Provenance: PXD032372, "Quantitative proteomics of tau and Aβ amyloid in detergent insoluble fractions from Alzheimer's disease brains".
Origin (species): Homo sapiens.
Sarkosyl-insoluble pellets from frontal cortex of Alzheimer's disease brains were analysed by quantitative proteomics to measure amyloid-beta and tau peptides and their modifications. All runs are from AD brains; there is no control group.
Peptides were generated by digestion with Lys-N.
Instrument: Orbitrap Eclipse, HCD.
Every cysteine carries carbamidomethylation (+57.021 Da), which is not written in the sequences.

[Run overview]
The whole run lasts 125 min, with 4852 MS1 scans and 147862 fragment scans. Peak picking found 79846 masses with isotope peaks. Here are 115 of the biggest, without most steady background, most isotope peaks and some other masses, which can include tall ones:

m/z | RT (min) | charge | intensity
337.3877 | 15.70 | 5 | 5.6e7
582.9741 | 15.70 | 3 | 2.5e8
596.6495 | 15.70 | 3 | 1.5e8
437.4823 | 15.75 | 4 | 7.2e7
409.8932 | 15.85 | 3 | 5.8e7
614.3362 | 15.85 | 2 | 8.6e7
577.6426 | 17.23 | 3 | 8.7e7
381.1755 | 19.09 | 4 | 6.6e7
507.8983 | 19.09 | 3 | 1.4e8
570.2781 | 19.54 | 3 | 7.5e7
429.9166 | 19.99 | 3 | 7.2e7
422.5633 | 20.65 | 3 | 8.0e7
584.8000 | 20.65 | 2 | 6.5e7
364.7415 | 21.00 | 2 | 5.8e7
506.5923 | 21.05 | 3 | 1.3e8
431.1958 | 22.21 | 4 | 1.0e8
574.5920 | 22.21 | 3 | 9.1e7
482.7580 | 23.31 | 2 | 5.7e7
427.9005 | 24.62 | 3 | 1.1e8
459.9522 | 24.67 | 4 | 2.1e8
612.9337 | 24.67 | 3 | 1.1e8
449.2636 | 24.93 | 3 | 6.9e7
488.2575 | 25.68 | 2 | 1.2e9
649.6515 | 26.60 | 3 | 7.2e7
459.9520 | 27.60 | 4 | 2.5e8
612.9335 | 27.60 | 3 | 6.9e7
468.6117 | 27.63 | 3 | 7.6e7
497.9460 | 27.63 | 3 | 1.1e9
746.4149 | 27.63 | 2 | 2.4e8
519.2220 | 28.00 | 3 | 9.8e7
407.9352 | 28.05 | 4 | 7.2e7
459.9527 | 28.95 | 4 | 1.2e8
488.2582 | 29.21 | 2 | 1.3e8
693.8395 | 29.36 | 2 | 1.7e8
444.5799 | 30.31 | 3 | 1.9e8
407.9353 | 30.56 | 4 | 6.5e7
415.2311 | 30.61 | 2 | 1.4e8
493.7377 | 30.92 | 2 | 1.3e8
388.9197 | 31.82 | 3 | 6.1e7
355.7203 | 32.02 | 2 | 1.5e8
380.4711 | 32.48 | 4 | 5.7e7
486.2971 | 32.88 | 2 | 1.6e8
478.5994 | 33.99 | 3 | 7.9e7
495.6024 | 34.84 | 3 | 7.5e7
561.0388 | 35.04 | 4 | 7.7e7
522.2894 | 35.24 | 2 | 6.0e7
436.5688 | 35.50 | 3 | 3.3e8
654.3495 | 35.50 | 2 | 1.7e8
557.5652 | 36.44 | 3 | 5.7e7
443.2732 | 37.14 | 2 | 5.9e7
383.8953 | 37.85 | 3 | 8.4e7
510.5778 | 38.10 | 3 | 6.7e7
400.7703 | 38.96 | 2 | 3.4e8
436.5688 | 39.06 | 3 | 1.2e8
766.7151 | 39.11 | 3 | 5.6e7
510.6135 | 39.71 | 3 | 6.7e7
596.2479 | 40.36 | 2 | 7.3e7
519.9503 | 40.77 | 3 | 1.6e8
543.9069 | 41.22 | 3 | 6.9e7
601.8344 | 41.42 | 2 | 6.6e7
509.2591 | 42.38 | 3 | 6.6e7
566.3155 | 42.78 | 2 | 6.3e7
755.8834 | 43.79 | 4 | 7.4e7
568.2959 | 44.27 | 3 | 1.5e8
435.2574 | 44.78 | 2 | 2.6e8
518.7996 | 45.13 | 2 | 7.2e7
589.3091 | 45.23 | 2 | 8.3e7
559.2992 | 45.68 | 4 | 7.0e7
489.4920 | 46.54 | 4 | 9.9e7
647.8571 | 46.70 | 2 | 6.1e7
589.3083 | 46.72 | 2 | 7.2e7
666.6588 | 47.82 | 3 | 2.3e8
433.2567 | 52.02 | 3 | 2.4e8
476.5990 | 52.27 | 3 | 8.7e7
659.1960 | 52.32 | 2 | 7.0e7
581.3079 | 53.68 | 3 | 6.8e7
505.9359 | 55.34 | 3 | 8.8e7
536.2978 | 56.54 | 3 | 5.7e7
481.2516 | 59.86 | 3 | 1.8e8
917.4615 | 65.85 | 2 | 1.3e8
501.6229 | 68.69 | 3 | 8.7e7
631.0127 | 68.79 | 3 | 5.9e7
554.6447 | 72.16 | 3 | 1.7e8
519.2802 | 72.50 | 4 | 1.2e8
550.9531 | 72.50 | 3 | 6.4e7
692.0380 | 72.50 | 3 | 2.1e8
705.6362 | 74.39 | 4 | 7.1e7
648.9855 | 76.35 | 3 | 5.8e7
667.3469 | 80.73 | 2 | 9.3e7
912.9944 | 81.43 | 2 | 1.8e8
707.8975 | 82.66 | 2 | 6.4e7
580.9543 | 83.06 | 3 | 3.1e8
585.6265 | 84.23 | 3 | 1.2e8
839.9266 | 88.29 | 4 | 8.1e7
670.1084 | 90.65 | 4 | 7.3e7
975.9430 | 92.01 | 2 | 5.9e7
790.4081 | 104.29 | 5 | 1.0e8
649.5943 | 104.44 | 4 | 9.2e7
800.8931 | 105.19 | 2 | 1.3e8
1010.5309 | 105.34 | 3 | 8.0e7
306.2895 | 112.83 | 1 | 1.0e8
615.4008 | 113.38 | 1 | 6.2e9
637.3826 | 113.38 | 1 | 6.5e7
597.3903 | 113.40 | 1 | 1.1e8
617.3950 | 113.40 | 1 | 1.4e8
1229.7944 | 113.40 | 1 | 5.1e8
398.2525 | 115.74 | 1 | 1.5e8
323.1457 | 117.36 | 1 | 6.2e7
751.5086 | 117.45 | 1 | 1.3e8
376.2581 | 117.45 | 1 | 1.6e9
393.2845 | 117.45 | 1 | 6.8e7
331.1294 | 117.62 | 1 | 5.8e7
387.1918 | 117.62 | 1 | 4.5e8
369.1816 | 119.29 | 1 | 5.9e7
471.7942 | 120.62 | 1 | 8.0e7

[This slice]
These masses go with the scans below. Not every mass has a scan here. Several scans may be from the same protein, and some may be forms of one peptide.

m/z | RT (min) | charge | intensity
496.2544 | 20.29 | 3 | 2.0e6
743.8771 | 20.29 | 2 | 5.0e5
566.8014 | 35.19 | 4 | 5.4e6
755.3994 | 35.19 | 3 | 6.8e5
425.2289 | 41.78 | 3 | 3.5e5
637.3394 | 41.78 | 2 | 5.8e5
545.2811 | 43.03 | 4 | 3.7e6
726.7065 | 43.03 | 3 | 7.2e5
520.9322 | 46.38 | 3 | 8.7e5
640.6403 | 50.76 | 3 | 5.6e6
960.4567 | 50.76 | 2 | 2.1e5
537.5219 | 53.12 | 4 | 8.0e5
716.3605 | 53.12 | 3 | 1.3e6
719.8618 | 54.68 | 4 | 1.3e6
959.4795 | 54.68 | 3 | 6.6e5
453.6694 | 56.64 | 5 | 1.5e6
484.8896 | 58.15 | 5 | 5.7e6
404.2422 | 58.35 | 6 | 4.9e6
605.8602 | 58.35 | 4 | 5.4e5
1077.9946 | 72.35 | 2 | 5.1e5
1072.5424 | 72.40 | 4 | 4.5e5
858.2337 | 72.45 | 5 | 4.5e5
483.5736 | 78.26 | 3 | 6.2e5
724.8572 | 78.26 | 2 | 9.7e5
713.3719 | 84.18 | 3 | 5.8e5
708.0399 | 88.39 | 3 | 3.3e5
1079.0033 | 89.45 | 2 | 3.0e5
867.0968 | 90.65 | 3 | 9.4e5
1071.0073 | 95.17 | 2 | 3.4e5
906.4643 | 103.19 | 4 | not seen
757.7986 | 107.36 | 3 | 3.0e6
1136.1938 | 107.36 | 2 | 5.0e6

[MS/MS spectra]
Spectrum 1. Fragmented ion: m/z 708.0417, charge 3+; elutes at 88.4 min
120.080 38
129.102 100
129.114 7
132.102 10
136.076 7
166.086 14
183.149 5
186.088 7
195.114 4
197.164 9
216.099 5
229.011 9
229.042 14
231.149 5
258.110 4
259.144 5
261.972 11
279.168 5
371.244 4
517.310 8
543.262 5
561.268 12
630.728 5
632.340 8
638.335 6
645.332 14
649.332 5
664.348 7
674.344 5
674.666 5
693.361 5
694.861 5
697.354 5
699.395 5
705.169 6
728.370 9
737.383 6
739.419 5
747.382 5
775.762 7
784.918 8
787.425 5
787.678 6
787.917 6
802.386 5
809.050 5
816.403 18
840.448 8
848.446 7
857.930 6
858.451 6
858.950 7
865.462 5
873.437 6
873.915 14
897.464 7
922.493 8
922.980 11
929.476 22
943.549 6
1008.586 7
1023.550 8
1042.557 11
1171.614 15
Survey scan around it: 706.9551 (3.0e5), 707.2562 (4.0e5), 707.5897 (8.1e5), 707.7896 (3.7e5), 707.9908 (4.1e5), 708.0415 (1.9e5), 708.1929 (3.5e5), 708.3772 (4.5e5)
Annotation:
- 166.086: y1 +F
- 279.168: y2 +L
- 561.268: b5
- 816.403: b8 +PSA
- 929.476: b9 +L
- 1042.557: b10 +I
- 1171.614: b11 +E
- 737.383: b14^2+ +KSS
- 922.493: b17^2+ +IQE
- 632.340: y5-NH3
- 543.262: b5-H2O
- 728.370: b14-H2O^2+
- 784.918: b15-H2O^2+
- 120.080: imm F
Ranking: {"KAMTEPSALIEKSSIQELF": "high, 90%"}
From: Microtubule-associated protein 2 (MAP2, P11137)

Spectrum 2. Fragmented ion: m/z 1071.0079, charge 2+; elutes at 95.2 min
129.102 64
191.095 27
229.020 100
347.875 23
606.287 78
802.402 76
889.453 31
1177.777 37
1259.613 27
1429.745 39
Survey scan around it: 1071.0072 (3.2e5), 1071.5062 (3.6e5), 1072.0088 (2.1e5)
Annotation:
- 606.287: b5
- 802.402: b7 +PV
- 889.453: b8 +S
- 1259.613: b11 +LEQ
- 1429.745: b13 +AV
Ranking: {"KQDSFPVSLEQAVTDSAMTS": "high, 90%"}
From: Microtubule-associated protein 2 (MAP2, P11137)

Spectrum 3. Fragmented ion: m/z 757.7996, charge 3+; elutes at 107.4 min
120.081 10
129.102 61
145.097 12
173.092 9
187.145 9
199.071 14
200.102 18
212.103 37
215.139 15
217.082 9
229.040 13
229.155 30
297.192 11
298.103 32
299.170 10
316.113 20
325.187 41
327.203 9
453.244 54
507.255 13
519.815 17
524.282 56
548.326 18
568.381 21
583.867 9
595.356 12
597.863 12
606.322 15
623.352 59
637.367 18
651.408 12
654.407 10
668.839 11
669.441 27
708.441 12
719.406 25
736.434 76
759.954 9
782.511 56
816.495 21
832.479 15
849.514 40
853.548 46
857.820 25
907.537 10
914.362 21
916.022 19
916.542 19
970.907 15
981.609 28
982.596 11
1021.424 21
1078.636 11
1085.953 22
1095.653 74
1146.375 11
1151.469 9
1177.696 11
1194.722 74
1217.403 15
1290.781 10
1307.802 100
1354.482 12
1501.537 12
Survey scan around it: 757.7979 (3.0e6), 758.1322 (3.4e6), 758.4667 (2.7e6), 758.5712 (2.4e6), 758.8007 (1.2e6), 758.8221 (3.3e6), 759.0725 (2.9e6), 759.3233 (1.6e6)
Annotation:
- 229.155: y2 +LP
- 1290.781: y13
- 568.381: b6
- 782.511: b8 +TI
- 853.548: b9 +A
- 981.609: b10 +Q
- 519.815: b11^2+ +G
- 1095.653: b12 +G
- 548.326: b12^2+
- 1194.722: b13 +V
- 597.863: b13^2+
- 1307.802: b14 +L
- 654.407: b14^2+
- 759.954: b16^2+ +PN
- 816.495: b17^2+ +I
- 1078.636: b12-NH3
- 1177.696: b13-NH3
- 907.537: b19-NH3^2+
- 299.170: int QAV
- 325.187: int LPN
- 327.203: int LGGV
- 453.244: int PNIQ
- 524.282: int PNIQA
- 623.352: int PNIQAV
Ranking: {"KLLGGVTIAQGGVLPNIQAVLLP": "very high, 99%"}
From: Histone H2AX (H2AX, P16104) (or a close relative)

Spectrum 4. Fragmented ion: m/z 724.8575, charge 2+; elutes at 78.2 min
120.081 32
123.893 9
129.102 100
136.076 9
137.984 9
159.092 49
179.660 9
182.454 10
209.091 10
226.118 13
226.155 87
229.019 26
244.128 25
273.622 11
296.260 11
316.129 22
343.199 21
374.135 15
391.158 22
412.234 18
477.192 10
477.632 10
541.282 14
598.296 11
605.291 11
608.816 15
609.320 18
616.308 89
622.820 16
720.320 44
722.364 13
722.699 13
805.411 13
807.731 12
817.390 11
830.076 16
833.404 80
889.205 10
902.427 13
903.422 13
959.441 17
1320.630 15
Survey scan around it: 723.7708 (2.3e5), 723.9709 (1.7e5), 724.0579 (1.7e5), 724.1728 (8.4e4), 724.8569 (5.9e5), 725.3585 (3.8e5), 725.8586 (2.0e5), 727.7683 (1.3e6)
Annotation:
- 391.158: y3 +WEG
- 616.308: y5 +PK
- 959.441: y8 +DDI
- 1320.630: y11 +DVF
- 244.128: b2 +KD
- 343.199: b3 +V
- 605.291: b5 +FD
- 720.320: b6 +D
- 833.404: b7 +I
- 622.820: b10^2+ +PKW
- 598.296: y5-H2O
- 226.118: b2-H2O
- 805.411: a7
- 226.155: int PK
- 316.129: int WE
- 412.234: int PKW
- 120.081: imm F
- 159.092: imm W
Ranking: {"KDVFDDIPKWEG": "very high, 99%"}
From: Microtubule-associated protein 2 (MAP2, P11137)

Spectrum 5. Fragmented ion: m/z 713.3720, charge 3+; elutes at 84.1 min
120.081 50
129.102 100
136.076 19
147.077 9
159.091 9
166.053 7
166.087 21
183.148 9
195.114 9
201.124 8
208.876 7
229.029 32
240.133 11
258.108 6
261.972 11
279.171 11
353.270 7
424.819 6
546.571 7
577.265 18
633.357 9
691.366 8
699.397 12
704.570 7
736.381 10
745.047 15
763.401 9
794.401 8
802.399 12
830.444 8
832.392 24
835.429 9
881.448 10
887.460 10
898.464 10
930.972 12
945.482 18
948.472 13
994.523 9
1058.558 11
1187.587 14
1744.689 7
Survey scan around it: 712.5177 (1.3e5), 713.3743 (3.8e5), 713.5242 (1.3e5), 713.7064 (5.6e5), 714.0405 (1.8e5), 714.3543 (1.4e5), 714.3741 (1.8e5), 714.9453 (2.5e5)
Against scan 1, this peptide measures about 15.99 Da heavier. The peaks in common include scan 1's y1 and y2. Moved by the same mass: that scan's b5 to 577.265, b8 to 832.392, b9 to 945.482, b10 to 1058.558, b11 to 1187.587.
Annotation:
- 166.087: y1 +F
- 279.171: y2 +L
- 736.381: y6
- 577.265: b5
- 832.392: b8 +PSA
- 945.482: b9 +L
- 1058.558: b10 +I
- 1187.587: b11 +E
- 887.460: y16-H2O^2+
- 120.081: imm F
Ranking: {"KAM(+15.99)TEPSALIEKSSIQELF": "high, 90%"}
From: Microtubule-associated protein 2 (MAP2, P11137)

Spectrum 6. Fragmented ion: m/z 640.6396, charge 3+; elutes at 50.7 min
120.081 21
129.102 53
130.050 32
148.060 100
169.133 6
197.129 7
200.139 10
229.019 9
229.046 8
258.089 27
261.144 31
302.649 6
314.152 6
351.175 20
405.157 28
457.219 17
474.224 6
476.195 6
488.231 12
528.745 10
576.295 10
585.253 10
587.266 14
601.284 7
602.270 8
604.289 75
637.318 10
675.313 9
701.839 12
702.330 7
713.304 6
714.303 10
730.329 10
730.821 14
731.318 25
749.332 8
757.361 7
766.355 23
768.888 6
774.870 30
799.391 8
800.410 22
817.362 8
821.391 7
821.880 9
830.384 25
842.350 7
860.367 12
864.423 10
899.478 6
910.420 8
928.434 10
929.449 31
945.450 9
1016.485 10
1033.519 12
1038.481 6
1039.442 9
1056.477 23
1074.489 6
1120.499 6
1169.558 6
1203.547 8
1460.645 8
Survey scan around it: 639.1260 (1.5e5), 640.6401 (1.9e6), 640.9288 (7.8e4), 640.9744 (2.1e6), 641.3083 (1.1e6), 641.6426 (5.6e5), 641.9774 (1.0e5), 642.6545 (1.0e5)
Annotation:
- 148.060: y1 +E
- 261.144: y2 +I
- 1120.499: y9
- 200.139: b2 +KA
- 457.219: b4 +PC
- 604.289: b5 +F
- 302.649: b5^2+
- 351.175: b6^2+ +P
- 800.410: b7 +V
- 929.449: b8 +E
- 1016.485: b9 +S
- 637.318: b11^2+ +KE
- 701.839: b12^2+ +E
- 766.355: b13^2+ +E
- 830.384: b14^2+ +Q
- 130.050: y1-H2O
- 601.284: y10-H2O^2+
- 587.266: b5-NH3
- 757.361: b13-H2O^2+
- 821.391: b14-H2O^2+
- 821.880: b14-NH3^2+
- 576.295: a5
- 169.133: int PV-CO
- 197.129: int PV
- 258.089: int PC
- 405.157: int PCF
- 476.195: int APCF
- 120.081: imm F
Ranking: {"KAPCFPVESKEEEQIE": "very high, 99%"}
From: Microtubule-associated protein 2 (MAP2, P11137)

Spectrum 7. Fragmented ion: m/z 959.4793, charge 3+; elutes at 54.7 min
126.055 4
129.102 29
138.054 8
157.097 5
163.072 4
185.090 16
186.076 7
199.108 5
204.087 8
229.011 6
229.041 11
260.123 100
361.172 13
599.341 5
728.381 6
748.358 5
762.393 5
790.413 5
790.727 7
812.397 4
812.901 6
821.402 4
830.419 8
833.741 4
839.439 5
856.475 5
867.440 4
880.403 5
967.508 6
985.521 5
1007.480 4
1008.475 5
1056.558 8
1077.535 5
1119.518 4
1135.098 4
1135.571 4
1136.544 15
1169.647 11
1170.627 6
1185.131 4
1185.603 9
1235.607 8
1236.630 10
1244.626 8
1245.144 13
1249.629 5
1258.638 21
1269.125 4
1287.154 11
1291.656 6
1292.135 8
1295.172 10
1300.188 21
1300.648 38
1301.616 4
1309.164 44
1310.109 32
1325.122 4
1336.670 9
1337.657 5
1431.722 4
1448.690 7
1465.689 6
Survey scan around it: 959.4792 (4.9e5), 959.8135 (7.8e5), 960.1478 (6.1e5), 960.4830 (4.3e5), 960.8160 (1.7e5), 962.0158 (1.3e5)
Annotation:
- 163.072: y2 +SG
- 260.123: y3 +P
- 361.172: y4 +T
- 880.403: y8
- 1008.475: y9 +Q
- 1136.544: y10 +Q
- 1235.607: y11 +V
- 1336.670: y12 +T
- 1465.689: y13 +E
- 1325.122: y23^2+
- 599.341: b5
- 728.381: b6 +E
- 856.475: b7 +K
- 985.521: b8 +E
- 1056.558: b9 +A
- 1169.647: b10 +I
- 1258.638: b21^2+
- 1309.164: b22^2+ +T
- 1119.518: y10-NH3
- 1448.690: y13-NH3
- 839.439: b7-NH3
- 967.508: b8-H2O
- 762.393: b13-NH3^2+
- 812.901: b14-NH3^2+
- 1249.629: b21-H2O^2+
- 1300.648: b22-NH3^2+
- 157.097: int PS-CO
- 185.090: int PS
- 199.108: int TP
Ranking: {"KVLEEEKEAINQETVQQRDTFTPSG": "very high, 99%"}
From: Microtubule-associated protein 2 (MAP2, P11137)

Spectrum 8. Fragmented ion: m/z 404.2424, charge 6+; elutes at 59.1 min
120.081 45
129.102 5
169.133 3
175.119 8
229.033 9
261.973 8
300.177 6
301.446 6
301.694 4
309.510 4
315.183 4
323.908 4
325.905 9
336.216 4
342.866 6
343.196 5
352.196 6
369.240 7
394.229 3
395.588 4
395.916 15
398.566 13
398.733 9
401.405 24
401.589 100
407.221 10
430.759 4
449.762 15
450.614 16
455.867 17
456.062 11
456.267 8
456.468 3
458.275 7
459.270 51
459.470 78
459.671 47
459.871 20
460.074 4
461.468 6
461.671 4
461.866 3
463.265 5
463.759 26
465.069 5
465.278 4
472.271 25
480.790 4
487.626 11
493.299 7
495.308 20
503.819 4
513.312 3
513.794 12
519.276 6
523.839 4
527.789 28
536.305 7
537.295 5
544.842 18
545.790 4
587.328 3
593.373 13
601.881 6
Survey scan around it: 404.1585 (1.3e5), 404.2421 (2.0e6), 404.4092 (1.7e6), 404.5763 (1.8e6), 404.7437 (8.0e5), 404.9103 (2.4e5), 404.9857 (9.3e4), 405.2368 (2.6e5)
Annotation:
- 175.119: y1 +R
- 503.819: y8^2+
- 336.216: y8^3+
- 369.240: y9^3+ +V
- 601.881: y10^2+ +P
- 401.589: y10^3+
- 450.614: y11^3+ +F
- 493.299: y12^3+ +Q
- 459.270: b4
- 472.271: b9^2+
- 315.183: b9^3+
- 536.305: b10^2+ +Q
- 495.308: y8-NH3^2+
- 544.842: y9-NH3^2+
- 593.373: y10-NH3^2+
- 343.196: b6-NH3^2+
- 407.221: b8-NH3^2+
- 463.265: b9-H2O^2+
- 463.759: b9-NH3^2+
- 527.789: b10-NH3^2+
- 401.405: precursor-NH3^6+
- 120.081: imm F
Ranking: {"KSRSSRAGLQFPVGRVHRLLR": "high, 90%"}
From: Histone H2AX (H2AX, P16104) (or a close relative)

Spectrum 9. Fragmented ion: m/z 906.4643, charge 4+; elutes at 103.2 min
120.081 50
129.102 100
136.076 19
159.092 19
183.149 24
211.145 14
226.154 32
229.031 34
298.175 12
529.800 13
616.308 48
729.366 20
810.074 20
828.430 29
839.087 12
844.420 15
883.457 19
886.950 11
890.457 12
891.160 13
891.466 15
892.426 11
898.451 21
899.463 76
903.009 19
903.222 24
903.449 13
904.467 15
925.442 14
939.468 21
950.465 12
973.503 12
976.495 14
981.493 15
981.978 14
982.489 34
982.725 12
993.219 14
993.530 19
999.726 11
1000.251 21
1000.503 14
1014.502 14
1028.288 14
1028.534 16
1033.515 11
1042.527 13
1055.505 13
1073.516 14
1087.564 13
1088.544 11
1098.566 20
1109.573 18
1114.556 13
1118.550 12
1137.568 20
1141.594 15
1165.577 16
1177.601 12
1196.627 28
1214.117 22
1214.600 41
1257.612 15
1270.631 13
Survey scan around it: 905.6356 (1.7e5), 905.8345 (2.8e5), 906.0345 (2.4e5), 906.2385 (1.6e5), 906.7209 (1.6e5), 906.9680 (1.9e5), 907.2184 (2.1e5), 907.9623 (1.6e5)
Annotation:
- 616.308: y5
- 844.420: y7 +DI
- 981.493: y16^2+
- 1088.544: y18^2+ +LT
- 1165.577: y20^2+ +GP
- 1214.117: y21^2+ +P
- 1257.612: y22^2+ +S
- 729.366: b6
- 828.430: b7 +V
- 899.463: b8 +A
- 1196.627: b11 +PIS
- 298.175: int PIS
- 120.081: imm F
- 159.092: imm W
Ranking: {"KDEWGLVAPISPGPLTPMREKDVFDDIPKWEG": "high, 90%"}
From: Microtubule-associated protein 2 (MAP2, P11137)

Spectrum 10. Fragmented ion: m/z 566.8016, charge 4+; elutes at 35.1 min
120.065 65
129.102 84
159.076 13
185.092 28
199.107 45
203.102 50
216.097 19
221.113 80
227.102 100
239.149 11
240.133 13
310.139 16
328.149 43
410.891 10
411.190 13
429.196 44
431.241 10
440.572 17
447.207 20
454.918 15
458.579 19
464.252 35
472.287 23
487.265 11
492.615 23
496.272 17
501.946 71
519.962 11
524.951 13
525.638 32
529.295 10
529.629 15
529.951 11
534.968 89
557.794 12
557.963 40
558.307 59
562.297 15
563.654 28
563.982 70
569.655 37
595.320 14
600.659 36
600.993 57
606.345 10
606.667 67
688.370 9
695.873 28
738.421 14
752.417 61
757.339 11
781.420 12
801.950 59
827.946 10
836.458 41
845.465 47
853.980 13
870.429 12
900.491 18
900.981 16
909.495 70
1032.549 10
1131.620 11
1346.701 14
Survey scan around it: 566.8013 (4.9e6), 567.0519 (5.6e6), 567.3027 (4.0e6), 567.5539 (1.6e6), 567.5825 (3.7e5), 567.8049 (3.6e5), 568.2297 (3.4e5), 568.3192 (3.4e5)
Annotation:
- 120.065: y1 +T
- 221.113: y2 +T
- 447.207: y4 +PE
- 472.287: b4
- 870.429: b8
- 440.572: b12^3+
- 695.873: b13^2+ +A
- 464.252: b13^3+
- 752.417: b14^2+ +L
- 501.946: b14^3+
- 801.950: b15^2+ +V
- 534.968: b15^3+
- 845.465: b16^2+ +S
- 563.982: b16^3+
- 909.495: b17^2+ +Q
- 606.667: b17^3+
- 203.102: y2-H2O
- 429.196: y4-H2O
- 239.149: b2-H2O
- 240.133: b2-NH3
- 836.458: b16-H2O^2+
- 900.491: b17-H2O^2+
- 900.981: b17-NH3^2+
- 562.297: precursor-H2O^4+
- 199.107: int PE-CO
- 216.097: int QS
- 227.102: int PE
- 310.139: int PET-H2O
- 328.149: int PET
Ranking: {"KQSKPGEDLKHAALVSQPETT": "very high, 99%"}
From: Microtubule-associated protein 2 (MAP2, P11137)

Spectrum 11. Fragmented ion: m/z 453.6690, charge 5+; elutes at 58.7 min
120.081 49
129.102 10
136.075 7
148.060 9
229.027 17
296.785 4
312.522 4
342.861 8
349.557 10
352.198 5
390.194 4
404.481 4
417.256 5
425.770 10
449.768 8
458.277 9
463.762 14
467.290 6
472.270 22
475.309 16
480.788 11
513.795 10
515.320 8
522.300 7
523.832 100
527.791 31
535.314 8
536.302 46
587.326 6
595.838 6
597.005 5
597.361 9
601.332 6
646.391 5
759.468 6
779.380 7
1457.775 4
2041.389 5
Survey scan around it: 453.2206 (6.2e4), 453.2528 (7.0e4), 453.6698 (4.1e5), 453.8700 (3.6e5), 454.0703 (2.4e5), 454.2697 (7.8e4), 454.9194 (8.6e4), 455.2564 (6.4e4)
Compared with scan 8, the neutral mass is about 156.10 Da lighter. The peaks in common include scan 8's b9^2+ and b10^2+. Moved by the same mass, divided by the ion's charge: scan 8's y8^2+ to 425.770 (y7^2+ here), y10^2+ to 523.832 (y9^2+ here), y10^3+ to 349.557 (y9^3+ here).
Annotation:
- 425.770: y7^2+
- 475.309: y8^2+ +V
- 523.832: y9^2+ +P
- 349.557: y9^3+
- 597.361: y10^2+ +F
- 472.270: b9^2+
- 536.302: b10^2+ +Q
- 417.256: y7-NH3^2+
- 515.320: y9-NH3^2+
- 463.762: b9-NH3^2+
- 527.791: b10-NH3^2+
- 601.332: b11-NH3^2+
- 120.081: imm F
Ranking: {"KSRSSRAGLQFPVGRVHRLL": "high, 90%"}
From: Histone H2AX (H2AX, P16104) (or a close relative)

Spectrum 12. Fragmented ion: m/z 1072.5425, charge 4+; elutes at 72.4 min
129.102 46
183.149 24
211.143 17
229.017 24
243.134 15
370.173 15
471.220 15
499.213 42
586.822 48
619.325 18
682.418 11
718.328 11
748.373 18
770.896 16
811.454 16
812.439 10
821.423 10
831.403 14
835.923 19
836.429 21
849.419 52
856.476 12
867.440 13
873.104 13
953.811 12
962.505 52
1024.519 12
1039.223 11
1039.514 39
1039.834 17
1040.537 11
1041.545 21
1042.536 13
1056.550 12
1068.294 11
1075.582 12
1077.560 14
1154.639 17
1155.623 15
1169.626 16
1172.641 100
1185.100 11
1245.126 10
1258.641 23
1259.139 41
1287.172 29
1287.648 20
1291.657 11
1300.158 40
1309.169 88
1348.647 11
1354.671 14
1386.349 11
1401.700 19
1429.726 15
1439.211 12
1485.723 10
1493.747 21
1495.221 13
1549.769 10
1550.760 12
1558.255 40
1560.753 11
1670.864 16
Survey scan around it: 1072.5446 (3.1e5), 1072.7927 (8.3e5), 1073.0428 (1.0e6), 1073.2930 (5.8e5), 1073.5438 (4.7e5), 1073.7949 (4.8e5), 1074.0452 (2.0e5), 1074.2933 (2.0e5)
Relative to scan 7, this peptide measures about 1410.72 Da heavier. Recurring here: that scan's b7, b9, b10, b21^2+ and b22^2+. Shifted by that mass: scan 7's y3 to 1670.864 (y15 here).
Annotation:
- 619.325: y5
- 748.373: y6 +E
- 849.419: y7 +T
- 962.505: y8 +L
- 1075.582: y9 +I
- 1172.641: y10 +P
- 586.822: y10^2+
- 1429.726: y12 +QE
- 1670.864: y15 +PSG
- 835.923: y15^2+
- 856.476: b7
- 1056.550: b9 +EA
- 1169.626: b10 +I
- 770.896: b13^2+ +NQE
- 821.423: b14^2+ +T
- 1185.100: b20^2+
- 1258.641: b21^2+ +F
- 1309.169: b22^2+ +T
- 873.104: b22^3+
- 1493.747: b26^2+
- 1558.255: b27^2+ +E
- 243.134: y2-H2O
- 831.403: y7-H2O
- 1154.639: y10-H2O
- 1155.623: y10-NH3
- 1550.760: y27-H2O^2+
- 211.143: b2-NH3
- 1039.514: b9-NH3
- 1300.158: b22-H2O^2+
- 1549.769: b27-NH3^2+
- 1068.294: precursor-NH3^4+
- 370.173: int PSGQ
- 499.213: int PSGQE
- 836.429: y15^2+ iso1
- 1259.139: b21^2+ iso1
Ranking: {"KVLEEEKEAINQETVQQRDTFTPSGQEPILTEKETEL": "high, 90%"}
From: Microtubule-associated protein 2 (MAP2, P11137)

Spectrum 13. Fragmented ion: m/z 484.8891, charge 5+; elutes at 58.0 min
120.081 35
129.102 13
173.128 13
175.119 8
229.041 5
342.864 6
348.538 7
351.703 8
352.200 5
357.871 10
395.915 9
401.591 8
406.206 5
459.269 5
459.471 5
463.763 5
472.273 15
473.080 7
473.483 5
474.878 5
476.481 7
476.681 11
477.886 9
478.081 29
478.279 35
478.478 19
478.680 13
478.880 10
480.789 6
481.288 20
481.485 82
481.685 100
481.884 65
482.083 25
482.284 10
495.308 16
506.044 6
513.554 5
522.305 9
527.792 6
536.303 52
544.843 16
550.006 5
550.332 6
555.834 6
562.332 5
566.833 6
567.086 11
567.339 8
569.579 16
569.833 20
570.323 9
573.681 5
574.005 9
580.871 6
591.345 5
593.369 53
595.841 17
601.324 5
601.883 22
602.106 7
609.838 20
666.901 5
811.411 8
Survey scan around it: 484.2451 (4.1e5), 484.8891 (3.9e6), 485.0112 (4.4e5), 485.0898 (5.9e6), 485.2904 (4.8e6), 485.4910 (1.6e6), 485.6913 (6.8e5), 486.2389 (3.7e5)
Same neutral mass as scan 8, at another charge. Shared peaks include scan 8's b4, b9^2+, b10^2+, y1, y10^2+ and y10^3+.
Annotation:
- 175.119: y1 +R
- 601.883: y10^2+
- 401.591: y10^3+
- 550.006: y14^3+
- 573.681: y15^3+ +A
- 459.269: b4
- 351.703: b6^2+ +SR
- 472.273: b9^2+ +AGL
- 536.303: b10^2+ +Q
- 357.871: b10^3+
- 609.838: b11^2+ +F
- 495.308: y8-NH3^2+
- 544.843: y9-NH3^2+
- 593.369: y10-NH3^2+
- 666.901: y11-NH3^2+
- 463.763: b9-NH3^2+
- 527.792: b10-NH3^2+
- 601.324: b11-NH3^2+
- 481.288: precursor-H2O^5+
- 481.485: precursor-NH3^5+
- 120.081: imm F
- 481.685: precursor-NH3^5+ iso1
- 481.884: precursor-NH3^5+ iso2
- 482.083: precursor-NH3^5+ iso3
Ranking: {"KSRSSRAGLQFPVGRVHRLLR": "high, 90%"}
From: Histone H2AX (H2AX, P16104) (or a close relative)

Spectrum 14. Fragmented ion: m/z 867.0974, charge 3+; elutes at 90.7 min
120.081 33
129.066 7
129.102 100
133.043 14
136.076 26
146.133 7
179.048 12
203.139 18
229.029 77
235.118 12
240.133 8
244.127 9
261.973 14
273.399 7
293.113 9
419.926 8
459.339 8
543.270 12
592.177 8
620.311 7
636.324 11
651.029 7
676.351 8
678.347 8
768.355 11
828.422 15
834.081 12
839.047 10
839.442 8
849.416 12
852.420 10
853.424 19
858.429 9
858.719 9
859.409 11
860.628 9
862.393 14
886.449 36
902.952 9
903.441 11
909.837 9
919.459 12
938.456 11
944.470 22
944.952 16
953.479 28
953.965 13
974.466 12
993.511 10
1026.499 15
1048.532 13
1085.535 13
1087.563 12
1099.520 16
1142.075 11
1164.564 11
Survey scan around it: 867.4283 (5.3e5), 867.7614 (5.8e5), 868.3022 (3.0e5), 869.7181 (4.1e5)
Annotation:
- 203.139: y2 +LA
- 129.102: b2^2+ +KK
- 859.409: b8
- 768.355: b14^2+
- 853.424: b16^2+ +LG
- 902.952: b17^2+ +V
- 953.479: b18^2+ +T
- 1099.520: b20^2+ +YE
- 944.470: b18-H2O^2+
- 944.952: b18-NH3^2+
- 1026.499: b19-NH3^2+
- 120.081: imm F
- 136.076: imm Y
Ranking: {"KKTEEAGDEIETFGLGVTYEQALA": "high, 90%"}
From: Microtubule-associated protein 2 (MAP2, P11137)

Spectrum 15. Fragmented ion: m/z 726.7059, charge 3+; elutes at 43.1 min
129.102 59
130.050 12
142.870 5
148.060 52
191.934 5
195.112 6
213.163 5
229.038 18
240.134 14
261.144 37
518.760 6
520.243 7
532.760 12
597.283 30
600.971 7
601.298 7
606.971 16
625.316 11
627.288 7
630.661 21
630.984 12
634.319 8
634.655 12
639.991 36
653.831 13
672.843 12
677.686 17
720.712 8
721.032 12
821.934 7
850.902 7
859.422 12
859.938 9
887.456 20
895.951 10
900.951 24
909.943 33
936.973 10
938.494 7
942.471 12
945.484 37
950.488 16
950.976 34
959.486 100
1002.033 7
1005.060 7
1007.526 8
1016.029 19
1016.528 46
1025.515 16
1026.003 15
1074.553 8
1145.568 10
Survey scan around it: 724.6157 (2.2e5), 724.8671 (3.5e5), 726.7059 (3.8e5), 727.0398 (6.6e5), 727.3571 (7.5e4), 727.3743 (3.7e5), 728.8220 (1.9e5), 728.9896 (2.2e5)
Annotation:
- 148.060: y1 +E
- 261.144: y2 +L
- 1074.553: y9
- 1145.568: y10 +A
- 887.456: y15^2+
- 1025.515: y17^2+ +EF
- 520.243: b4
- 859.422: b14^2+
- 909.943: b15^2+ +T
- 959.486: b16^2+ +V
- 1016.029: b17^2+ +L
- 130.050: y1-H2O
- 942.471: y8-H2O
- 240.134: b2-H2O
- 601.298: b10-NH3^2+
- 850.902: b14-NH3^2+
- 900.951: b15-H2O^2+
- 950.488: b16-H2O^2+
- 950.976: b16-NH3^2+
- 1007.526: b17-NH3^2+
- 720.712: precursor-H2O^3+
- 721.032: precursor-NH3^3+
Ranking: {"KEFDQEKKANDRLDTVLE": "very high, 99%"}
From: Microtubule-associated protein 2 (MAP2, P11137)

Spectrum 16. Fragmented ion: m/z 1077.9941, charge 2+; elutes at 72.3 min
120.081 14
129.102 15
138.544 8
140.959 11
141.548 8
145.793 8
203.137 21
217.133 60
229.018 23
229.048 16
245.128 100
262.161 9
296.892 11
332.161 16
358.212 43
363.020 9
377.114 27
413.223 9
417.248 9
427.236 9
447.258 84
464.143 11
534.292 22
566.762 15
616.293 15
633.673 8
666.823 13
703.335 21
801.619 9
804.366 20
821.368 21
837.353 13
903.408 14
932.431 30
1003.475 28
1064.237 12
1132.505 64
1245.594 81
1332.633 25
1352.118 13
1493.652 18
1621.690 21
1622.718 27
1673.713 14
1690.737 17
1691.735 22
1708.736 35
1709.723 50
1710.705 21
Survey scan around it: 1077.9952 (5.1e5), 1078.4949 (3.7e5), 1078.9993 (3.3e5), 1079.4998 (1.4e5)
Annotation:
- 203.137: y2 +LA
- 447.258: y4 +PF
- 534.292: y5 +S
- 358.212: b4
- 616.293: b6 +EE
- 703.335: b7 +S
- 804.366: b8 +T
- 932.431: b9 +Q
- 1003.475: b10 +A
- 1132.505: b11 +E
- 566.762: b11^2+
- 1245.594: b12 +I
- 1332.633: b13 +S
- 666.823: b13^2+
- 1621.690: b15 +CE
- 1708.736: b16 +S
- 903.408: b17^2+ +P
- 1690.737: b16-H2O
- 1691.735: b16-NH3
- 217.133: int PF-CO
- 245.128: int PF
- 332.161: int SPF
- 377.114: int SCE
- 464.143: int SCES
- 120.081: imm F
Ranking: {"KATGEESTQAEISCESPFLA": "very high, 99%"}
From: Microtubule-associated protein 2 (MAP2, P11137)

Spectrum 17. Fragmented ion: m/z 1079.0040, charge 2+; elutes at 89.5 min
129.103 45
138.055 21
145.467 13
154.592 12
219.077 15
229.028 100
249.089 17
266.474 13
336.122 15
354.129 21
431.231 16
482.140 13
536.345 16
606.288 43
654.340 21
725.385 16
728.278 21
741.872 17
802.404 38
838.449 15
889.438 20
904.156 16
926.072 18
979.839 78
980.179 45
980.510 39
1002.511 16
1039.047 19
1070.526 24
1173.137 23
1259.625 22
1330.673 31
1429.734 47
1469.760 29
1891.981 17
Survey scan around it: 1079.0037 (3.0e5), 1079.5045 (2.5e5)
Relative to scan 2, this peptide measures about 15.99 Da heavier. Shared peaks include that scan's b5, b7, b8, b11 and b13.
Annotation:
- 354.129: y3 +M(+15.99)TS
- 728.278: y7
- 606.288: b5
- 802.404: b7 +PV
- 889.438: b8 +S
- 1002.511: b9 +L
- 1259.625: b11 +EQ
- 1330.673: b12 +A
- 1429.734: b13 +V
- 336.122: y3-H2O
- 431.231: int SFPV
- 654.340: int PVSLEQ
Ranking: {"KQDSFPVSLEQAVTDSAM(+15.99)TS": "high, 90%"}
From: Microtubule-associated protein 2 (MAP2, P11137)

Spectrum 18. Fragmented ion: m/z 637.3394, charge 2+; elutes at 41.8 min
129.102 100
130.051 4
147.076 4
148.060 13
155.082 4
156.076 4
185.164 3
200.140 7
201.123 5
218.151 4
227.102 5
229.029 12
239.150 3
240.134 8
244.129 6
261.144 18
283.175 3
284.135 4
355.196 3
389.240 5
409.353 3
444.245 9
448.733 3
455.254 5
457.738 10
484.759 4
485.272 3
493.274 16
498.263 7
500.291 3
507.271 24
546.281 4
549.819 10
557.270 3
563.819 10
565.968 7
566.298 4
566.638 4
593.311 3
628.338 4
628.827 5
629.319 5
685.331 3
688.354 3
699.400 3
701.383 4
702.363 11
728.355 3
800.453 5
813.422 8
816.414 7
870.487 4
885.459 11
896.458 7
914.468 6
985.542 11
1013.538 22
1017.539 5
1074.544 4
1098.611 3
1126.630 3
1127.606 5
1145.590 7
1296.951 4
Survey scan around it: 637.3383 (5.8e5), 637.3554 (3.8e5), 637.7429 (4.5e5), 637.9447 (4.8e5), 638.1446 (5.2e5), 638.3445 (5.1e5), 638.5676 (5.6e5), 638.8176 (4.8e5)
Against scan 15, this peptide measures about 904.43 Da lighter. The peaks in common include that scan's y1, y2, y9 and y10. Shifted by that mass, divided by the ion's charge: scan 15's b15^2+ to 457.738 (b8^2+ here), b16^2+ to 507.271 (b9^2+ here), b17^2+ to 563.819 (b10^2+ here).
Annotation:
- 148.060: y1 +E
- 261.144: y2 +L
- 1074.544: y9
- 1145.590: y10 +A
- 200.140: b2 +KA
- 813.422: b7
- 914.468: b8 +T
- 457.738: b8^2+
- 1013.538: b9 +V
- 507.271: b9^2+
- 1126.630: b10 +L
- 563.819: b10^2+
- 130.051: y1-H2O
- 896.458: b8-H2O
- 448.733: b8-H2O^2+
- 498.263: b9-H2O^2+
- 985.542: a9
- 628.338: precursor-H2O^2+
- 628.827: precursor-NH3^2+
Ranking: {"KANDRLDTVLE": "very high, 99%"}
From: Microtubule-associated protein 2 (MAP2, P11137)

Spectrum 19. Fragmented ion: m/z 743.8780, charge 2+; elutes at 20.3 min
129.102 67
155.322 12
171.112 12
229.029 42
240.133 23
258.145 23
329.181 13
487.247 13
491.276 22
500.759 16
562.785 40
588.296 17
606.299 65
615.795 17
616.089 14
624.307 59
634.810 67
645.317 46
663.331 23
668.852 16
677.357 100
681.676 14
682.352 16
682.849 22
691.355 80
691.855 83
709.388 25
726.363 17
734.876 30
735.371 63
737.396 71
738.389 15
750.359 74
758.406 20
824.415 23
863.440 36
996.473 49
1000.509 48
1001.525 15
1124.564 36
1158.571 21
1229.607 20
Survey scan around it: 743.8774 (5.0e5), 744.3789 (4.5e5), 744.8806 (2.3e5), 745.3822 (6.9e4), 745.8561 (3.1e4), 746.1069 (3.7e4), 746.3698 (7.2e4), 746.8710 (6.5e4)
Annotation:
- 491.276: y5
- 606.299: y6 +D
- 663.331: y7 +G
- 750.359: y8 +S
- 863.440: y9 +I
- 1000.509: y10 +H
- 500.759: y10^2+
- 1158.571: y12 +SA
- 1229.607: y13 +A
- 258.145: b2 +KE
- 329.181: b3 +A
- 487.247: b5 +SA
- 624.307: b6 +H
- 737.396: b7 +I
- 824.415: b8 +S
- 996.473: b10 +GD
- 1124.564: b11 +K
- 562.785: b11^2+
- 634.810: b13^2+ +SG
- 691.355: b14^2+ +L
- 588.296: y6-H2O
- 645.317: y7-H2O
- 240.133: b2-H2O
- 682.352: b14-H2O^2+
- 682.849: b14-NH3^2+
- 734.876: precursor-H2O^2+
- 735.371: precursor-NH3^2+
- 171.112: int GL
- 691.855: b14^2+ iso1
Ranking: {"KEASAHISGDKSGLS": "very high, 99%"}
From: Microtubule-associated protein 2 (MAP2, P11137)

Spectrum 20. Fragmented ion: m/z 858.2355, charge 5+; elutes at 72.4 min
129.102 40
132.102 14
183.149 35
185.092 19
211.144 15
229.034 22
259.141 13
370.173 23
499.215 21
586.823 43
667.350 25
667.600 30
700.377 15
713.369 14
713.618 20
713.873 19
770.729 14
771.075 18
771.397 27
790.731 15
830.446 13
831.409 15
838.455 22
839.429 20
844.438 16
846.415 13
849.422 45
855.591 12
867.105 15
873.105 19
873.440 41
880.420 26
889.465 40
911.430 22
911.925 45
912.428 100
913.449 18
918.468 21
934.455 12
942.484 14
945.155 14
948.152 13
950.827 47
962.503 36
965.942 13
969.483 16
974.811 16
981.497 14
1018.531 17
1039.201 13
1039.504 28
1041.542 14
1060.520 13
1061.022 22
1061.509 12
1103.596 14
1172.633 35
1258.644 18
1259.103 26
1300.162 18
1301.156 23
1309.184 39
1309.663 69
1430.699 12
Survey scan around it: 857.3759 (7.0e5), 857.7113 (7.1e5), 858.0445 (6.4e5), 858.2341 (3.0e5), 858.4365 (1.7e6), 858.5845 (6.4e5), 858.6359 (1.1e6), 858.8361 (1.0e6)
The same neutral mass as scan 12, in a different charge state and at about the same time. Shared peaks include scan 12's b21^2+, b22^2+, b22^3+, y7, y8, y10 and y10^2+.
Annotation:
- 132.102: y1 +L
- 849.422: y7
- 962.503: y8 +L
- 1172.633: y10 +PI
- 586.823: y10^2+
- 1258.644: b21^2+
- 839.429: b21^3+
- 1309.184: b22^2+ +T
- 873.105: b22^3+
- 934.455: b24^3+ +PS
- 831.409: y7-H2O
- 211.144: b2-NH3
- 838.455: b7-H2O
- 1300.162: b22-H2O^2+
- 370.173: int PSGQ
- 499.215: int PSGQE
- 873.440: b22^3+ iso1
Ranking: {"KVLEEEKEAINQETVQQRDTFTPSGQEPILTEKETEL": "low, 60%"}
From: Microtubule-associated protein 2 (MAP2, P11137), if the peptide is right

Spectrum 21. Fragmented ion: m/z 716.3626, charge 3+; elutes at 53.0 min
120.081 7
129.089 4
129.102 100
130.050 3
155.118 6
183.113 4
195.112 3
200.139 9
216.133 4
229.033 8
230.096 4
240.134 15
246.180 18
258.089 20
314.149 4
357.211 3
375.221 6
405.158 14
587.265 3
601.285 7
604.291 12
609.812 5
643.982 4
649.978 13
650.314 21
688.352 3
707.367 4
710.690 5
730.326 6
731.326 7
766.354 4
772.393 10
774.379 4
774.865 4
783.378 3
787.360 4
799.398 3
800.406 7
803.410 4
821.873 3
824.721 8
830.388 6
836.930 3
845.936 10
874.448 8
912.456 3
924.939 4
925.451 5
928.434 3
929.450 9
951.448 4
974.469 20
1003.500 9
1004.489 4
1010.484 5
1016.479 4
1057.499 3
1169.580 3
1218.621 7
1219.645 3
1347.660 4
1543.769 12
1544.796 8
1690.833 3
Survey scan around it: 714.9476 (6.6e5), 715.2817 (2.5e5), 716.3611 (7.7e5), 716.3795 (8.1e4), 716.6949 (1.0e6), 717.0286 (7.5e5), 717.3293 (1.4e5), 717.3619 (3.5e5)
Relative to scan 6, the neutral mass is about 227.17 Da heavier. The peaks in common include scan 6's b2, b5, b7, b8, b9, b13^2+ and b14^2+. Shifted by that mass: that scan's y1 to 375.221 (y3 here), y9 to 1347.660 (y11 here).
Annotation:
- 246.180: y2 +KV
- 375.221: y3 +E
- 874.448: y7
- 1003.500: y8 +E
- 1218.621: y10 +SK
- 609.812: y10^2+
- 1347.660: y11 +E
- 1543.769: y13 +PV
- 772.393: y13^2+
- 1690.833: y14 +F
- 845.936: y14^2+
- 974.469: y16^2+ +PC
- 649.978: y16^3+
- 200.139: b2 +KA
- 604.291: b5 +PCF
- 800.406: b7 +PV
- 929.450: b8 +E
- 1016.479: b9 +S
- 766.354: b13^2+
- 830.388: b14^2+ +Q
- 951.448: b16^2+ +IE
- 357.211: y3-H2O
- 836.930: y14-H2O^2+
- 183.113: b2-NH3
- 587.265: b5-NH3
- 783.378: b7-NH3
- 821.873: b14-NH3^2+
- 710.690: precursor-NH3^3+
- 405.158: int PCF
- 120.081: imm F
- 650.314: y16^3+ iso1
Ranking: {"KAPCFPVESKEEEQIEKV": "very high, 99%"}
From: Microtubule-associated protein 2 (MAP2, P11137)

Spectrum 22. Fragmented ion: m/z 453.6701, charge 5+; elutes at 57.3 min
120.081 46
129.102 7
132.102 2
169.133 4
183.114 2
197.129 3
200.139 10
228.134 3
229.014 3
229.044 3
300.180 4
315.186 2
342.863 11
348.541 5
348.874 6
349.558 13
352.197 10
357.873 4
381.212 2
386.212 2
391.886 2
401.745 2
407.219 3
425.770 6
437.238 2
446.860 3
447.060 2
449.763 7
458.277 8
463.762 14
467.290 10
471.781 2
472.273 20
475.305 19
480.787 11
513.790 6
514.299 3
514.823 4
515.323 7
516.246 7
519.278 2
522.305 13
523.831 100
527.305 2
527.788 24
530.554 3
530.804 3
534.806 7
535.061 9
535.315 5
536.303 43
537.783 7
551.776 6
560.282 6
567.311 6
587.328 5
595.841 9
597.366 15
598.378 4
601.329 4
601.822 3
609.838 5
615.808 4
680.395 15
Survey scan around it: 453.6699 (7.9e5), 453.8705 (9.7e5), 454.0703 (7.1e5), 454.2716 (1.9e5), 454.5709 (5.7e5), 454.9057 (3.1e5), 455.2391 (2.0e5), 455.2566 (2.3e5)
Same precursor as scan 11. Recurring here: scan 11's b9^2+, b10^2+, y7^2+, y8^2+, y9^2+, y9^3+ and y10^2+.
Annotation:
- 132.102: y1 +L
- 425.770: y7^2+
- 475.305: y8^2+ +V
- 523.831: y9^2+ +P
- 349.558: y9^3+
- 597.366: y10^2+ +F
- 472.273: b9^2+
- 315.186: b9^3+
- 536.303: b10^2+ +Q
- 357.873: b10^3+
- 609.838: b11^2+ +F
- 515.323: y9-NH3^2+
- 407.219: b8-NH3^2+
- 463.762: b9-NH3^2+
- 527.788: b10-NH3^2+
- 601.329: b11-NH3^2+
- 169.133: int PV-CO
- 197.129: int PV
- 120.081: imm F
Ranking: {"KSRSSRAGLQFPVGRVHRLL": "high, 90%"}
From: Histone H2AX (H2AX, P16104) (or a close relative)

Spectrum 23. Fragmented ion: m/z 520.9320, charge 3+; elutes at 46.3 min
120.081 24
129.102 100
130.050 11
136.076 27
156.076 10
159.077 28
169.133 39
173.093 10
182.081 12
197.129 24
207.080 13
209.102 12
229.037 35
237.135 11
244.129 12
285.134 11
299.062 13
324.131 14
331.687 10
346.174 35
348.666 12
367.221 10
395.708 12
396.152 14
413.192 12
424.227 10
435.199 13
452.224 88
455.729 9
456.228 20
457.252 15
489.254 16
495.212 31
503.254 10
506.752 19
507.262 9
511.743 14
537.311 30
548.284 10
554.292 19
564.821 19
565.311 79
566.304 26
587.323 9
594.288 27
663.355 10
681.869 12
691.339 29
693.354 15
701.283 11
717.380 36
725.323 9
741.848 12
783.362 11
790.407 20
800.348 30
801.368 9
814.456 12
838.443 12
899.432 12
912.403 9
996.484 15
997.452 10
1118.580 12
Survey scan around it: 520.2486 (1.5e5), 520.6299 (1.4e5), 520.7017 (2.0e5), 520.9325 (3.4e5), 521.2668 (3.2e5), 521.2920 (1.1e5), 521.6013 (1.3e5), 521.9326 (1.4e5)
Annotation:
- 207.080: y2 +MG
- 701.283: y6
- 800.348: y7 +V
- 899.432: y8 +V
- 996.484: y9 +P
- 244.129: b2 +KD
- 452.224: b4 +AH
- 565.311: b5 +I
- 331.687: b6^2+ +P
- 1118.580: b10
- 435.199: b4-NH3
- 548.284: b5-NH3
- 537.311: a5
- 324.131: int DAH
- 396.152: int EEH
- 691.339: int PVVEEH
Ranking: {"KDAHIPVVEEHVMG": "very high, 99%"}
From: Microtubule-associated protein 2 (MAP2, P11137)

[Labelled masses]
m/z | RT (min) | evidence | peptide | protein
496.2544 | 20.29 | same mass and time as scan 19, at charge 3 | KEASAHISGDKSGLS | MAP2
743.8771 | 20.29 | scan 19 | KEASAHISGDKSGLS | MAP2
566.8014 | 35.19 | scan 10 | KQSKPGEDLKHAALVSQPETT | MAP2
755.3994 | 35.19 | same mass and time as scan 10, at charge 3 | KQSKPGEDLKHAALVSQPETT | MAP2
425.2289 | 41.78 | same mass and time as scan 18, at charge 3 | KANDRLDTVLE | MAP2
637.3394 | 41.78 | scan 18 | KANDRLDTVLE | MAP2
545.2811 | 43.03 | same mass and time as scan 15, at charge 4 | KEFDQEKKANDRLDTVLE | MAP2
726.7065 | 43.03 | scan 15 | KEFDQEKKANDRLDTVLE | MAP2
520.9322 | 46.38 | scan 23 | KDAHIPVVEEHVMG | MAP2
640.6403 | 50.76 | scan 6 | KAPCFPVESKEEEQIE | MAP2
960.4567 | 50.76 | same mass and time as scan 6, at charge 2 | KAPCFPVESKEEEQIE | MAP2
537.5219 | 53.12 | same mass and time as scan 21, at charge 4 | KAPCFPVESKEEEQIEKV | MAP2
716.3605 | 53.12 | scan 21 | KAPCFPVESKEEEQIEKV | MAP2
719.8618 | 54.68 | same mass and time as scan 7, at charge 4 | KVLEEEKEAINQETVQQRDTFTPSG | MAP2
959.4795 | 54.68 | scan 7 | KVLEEEKEAINQETVQQRDTFTPSG | MAP2
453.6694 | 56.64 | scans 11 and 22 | KSRSSRAGLQFPVGRVHRLL | H2AX (or a close relative)
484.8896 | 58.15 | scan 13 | KSRSSRAGLQFPVGRVHRLLR | H2AX (or a close relative)
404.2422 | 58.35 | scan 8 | KSRSSRAGLQFPVGRVHRLLR | H2AX (or a close relative)
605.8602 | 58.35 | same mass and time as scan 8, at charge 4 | KSRSSRAGLQFPVGRVHRLLR | H2AX (or a close relative)
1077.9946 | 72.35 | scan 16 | KATGEESTQAEISCESPFLA | MAP2
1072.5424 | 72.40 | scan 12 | KVLEEEKEAINQETVQQRDTFTPSGQEPILTEKETEL | MAP2
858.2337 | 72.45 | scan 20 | KVLEEEKEAINQETVQQRDTFTPSGQEPILTEKETEL (uncertain) | MAP2, if the peptide is right
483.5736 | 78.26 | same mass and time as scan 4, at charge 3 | KDVFDDIPKWEG | MAP2
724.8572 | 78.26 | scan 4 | KDVFDDIPKWEG | MAP2
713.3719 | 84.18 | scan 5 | KAM(+15.99)TEPSALIEKSSIQELF | MAP2
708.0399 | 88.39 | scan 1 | KAMTEPSALIEKSSIQELF | MAP2
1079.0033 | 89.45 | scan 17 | KQDSFPVSLEQAVTDSAM(+15.99)TS | MAP2
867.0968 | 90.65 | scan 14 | KKTEEAGDEIETFGLGVTYEQALA | MAP2
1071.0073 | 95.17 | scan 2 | KQDSFPVSLEQAVTDSAMTS | MAP2
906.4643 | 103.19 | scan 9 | KDEWGLVAPISPGPLTPMREKDVFDDIPKWEG | MAP2
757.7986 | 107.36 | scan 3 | KLLGGVTIAQGGVLPNIQAVLLP | H2AX (or a close relative)
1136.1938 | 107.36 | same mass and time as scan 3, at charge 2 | KLLGGVTIAQGGVLPNIQAVLLP | H2AX (or a close relative)

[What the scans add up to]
- Scans 1, 2, 4, 5, 6, 7, 9, 10, 12, 14, 15, 16, 17, 18, 19, 21 and 23: 15 peptides of Microtubule-associated protein 2 (MAP2, P11137). These scans cover residues 184-204, 275-306, 392-442, 495-514, 519-537, 755-792, 933-965 and 978-1001 of its 1827 residues. Scan 20 may belong here too.
- Scans 3, 8, 11, 13 and 22: 3 peptides of Histone H2AX (H2AX, P16104). These scans cover residues 16-36 and 96-118 of its 143 residues. Each could also come from a close relative.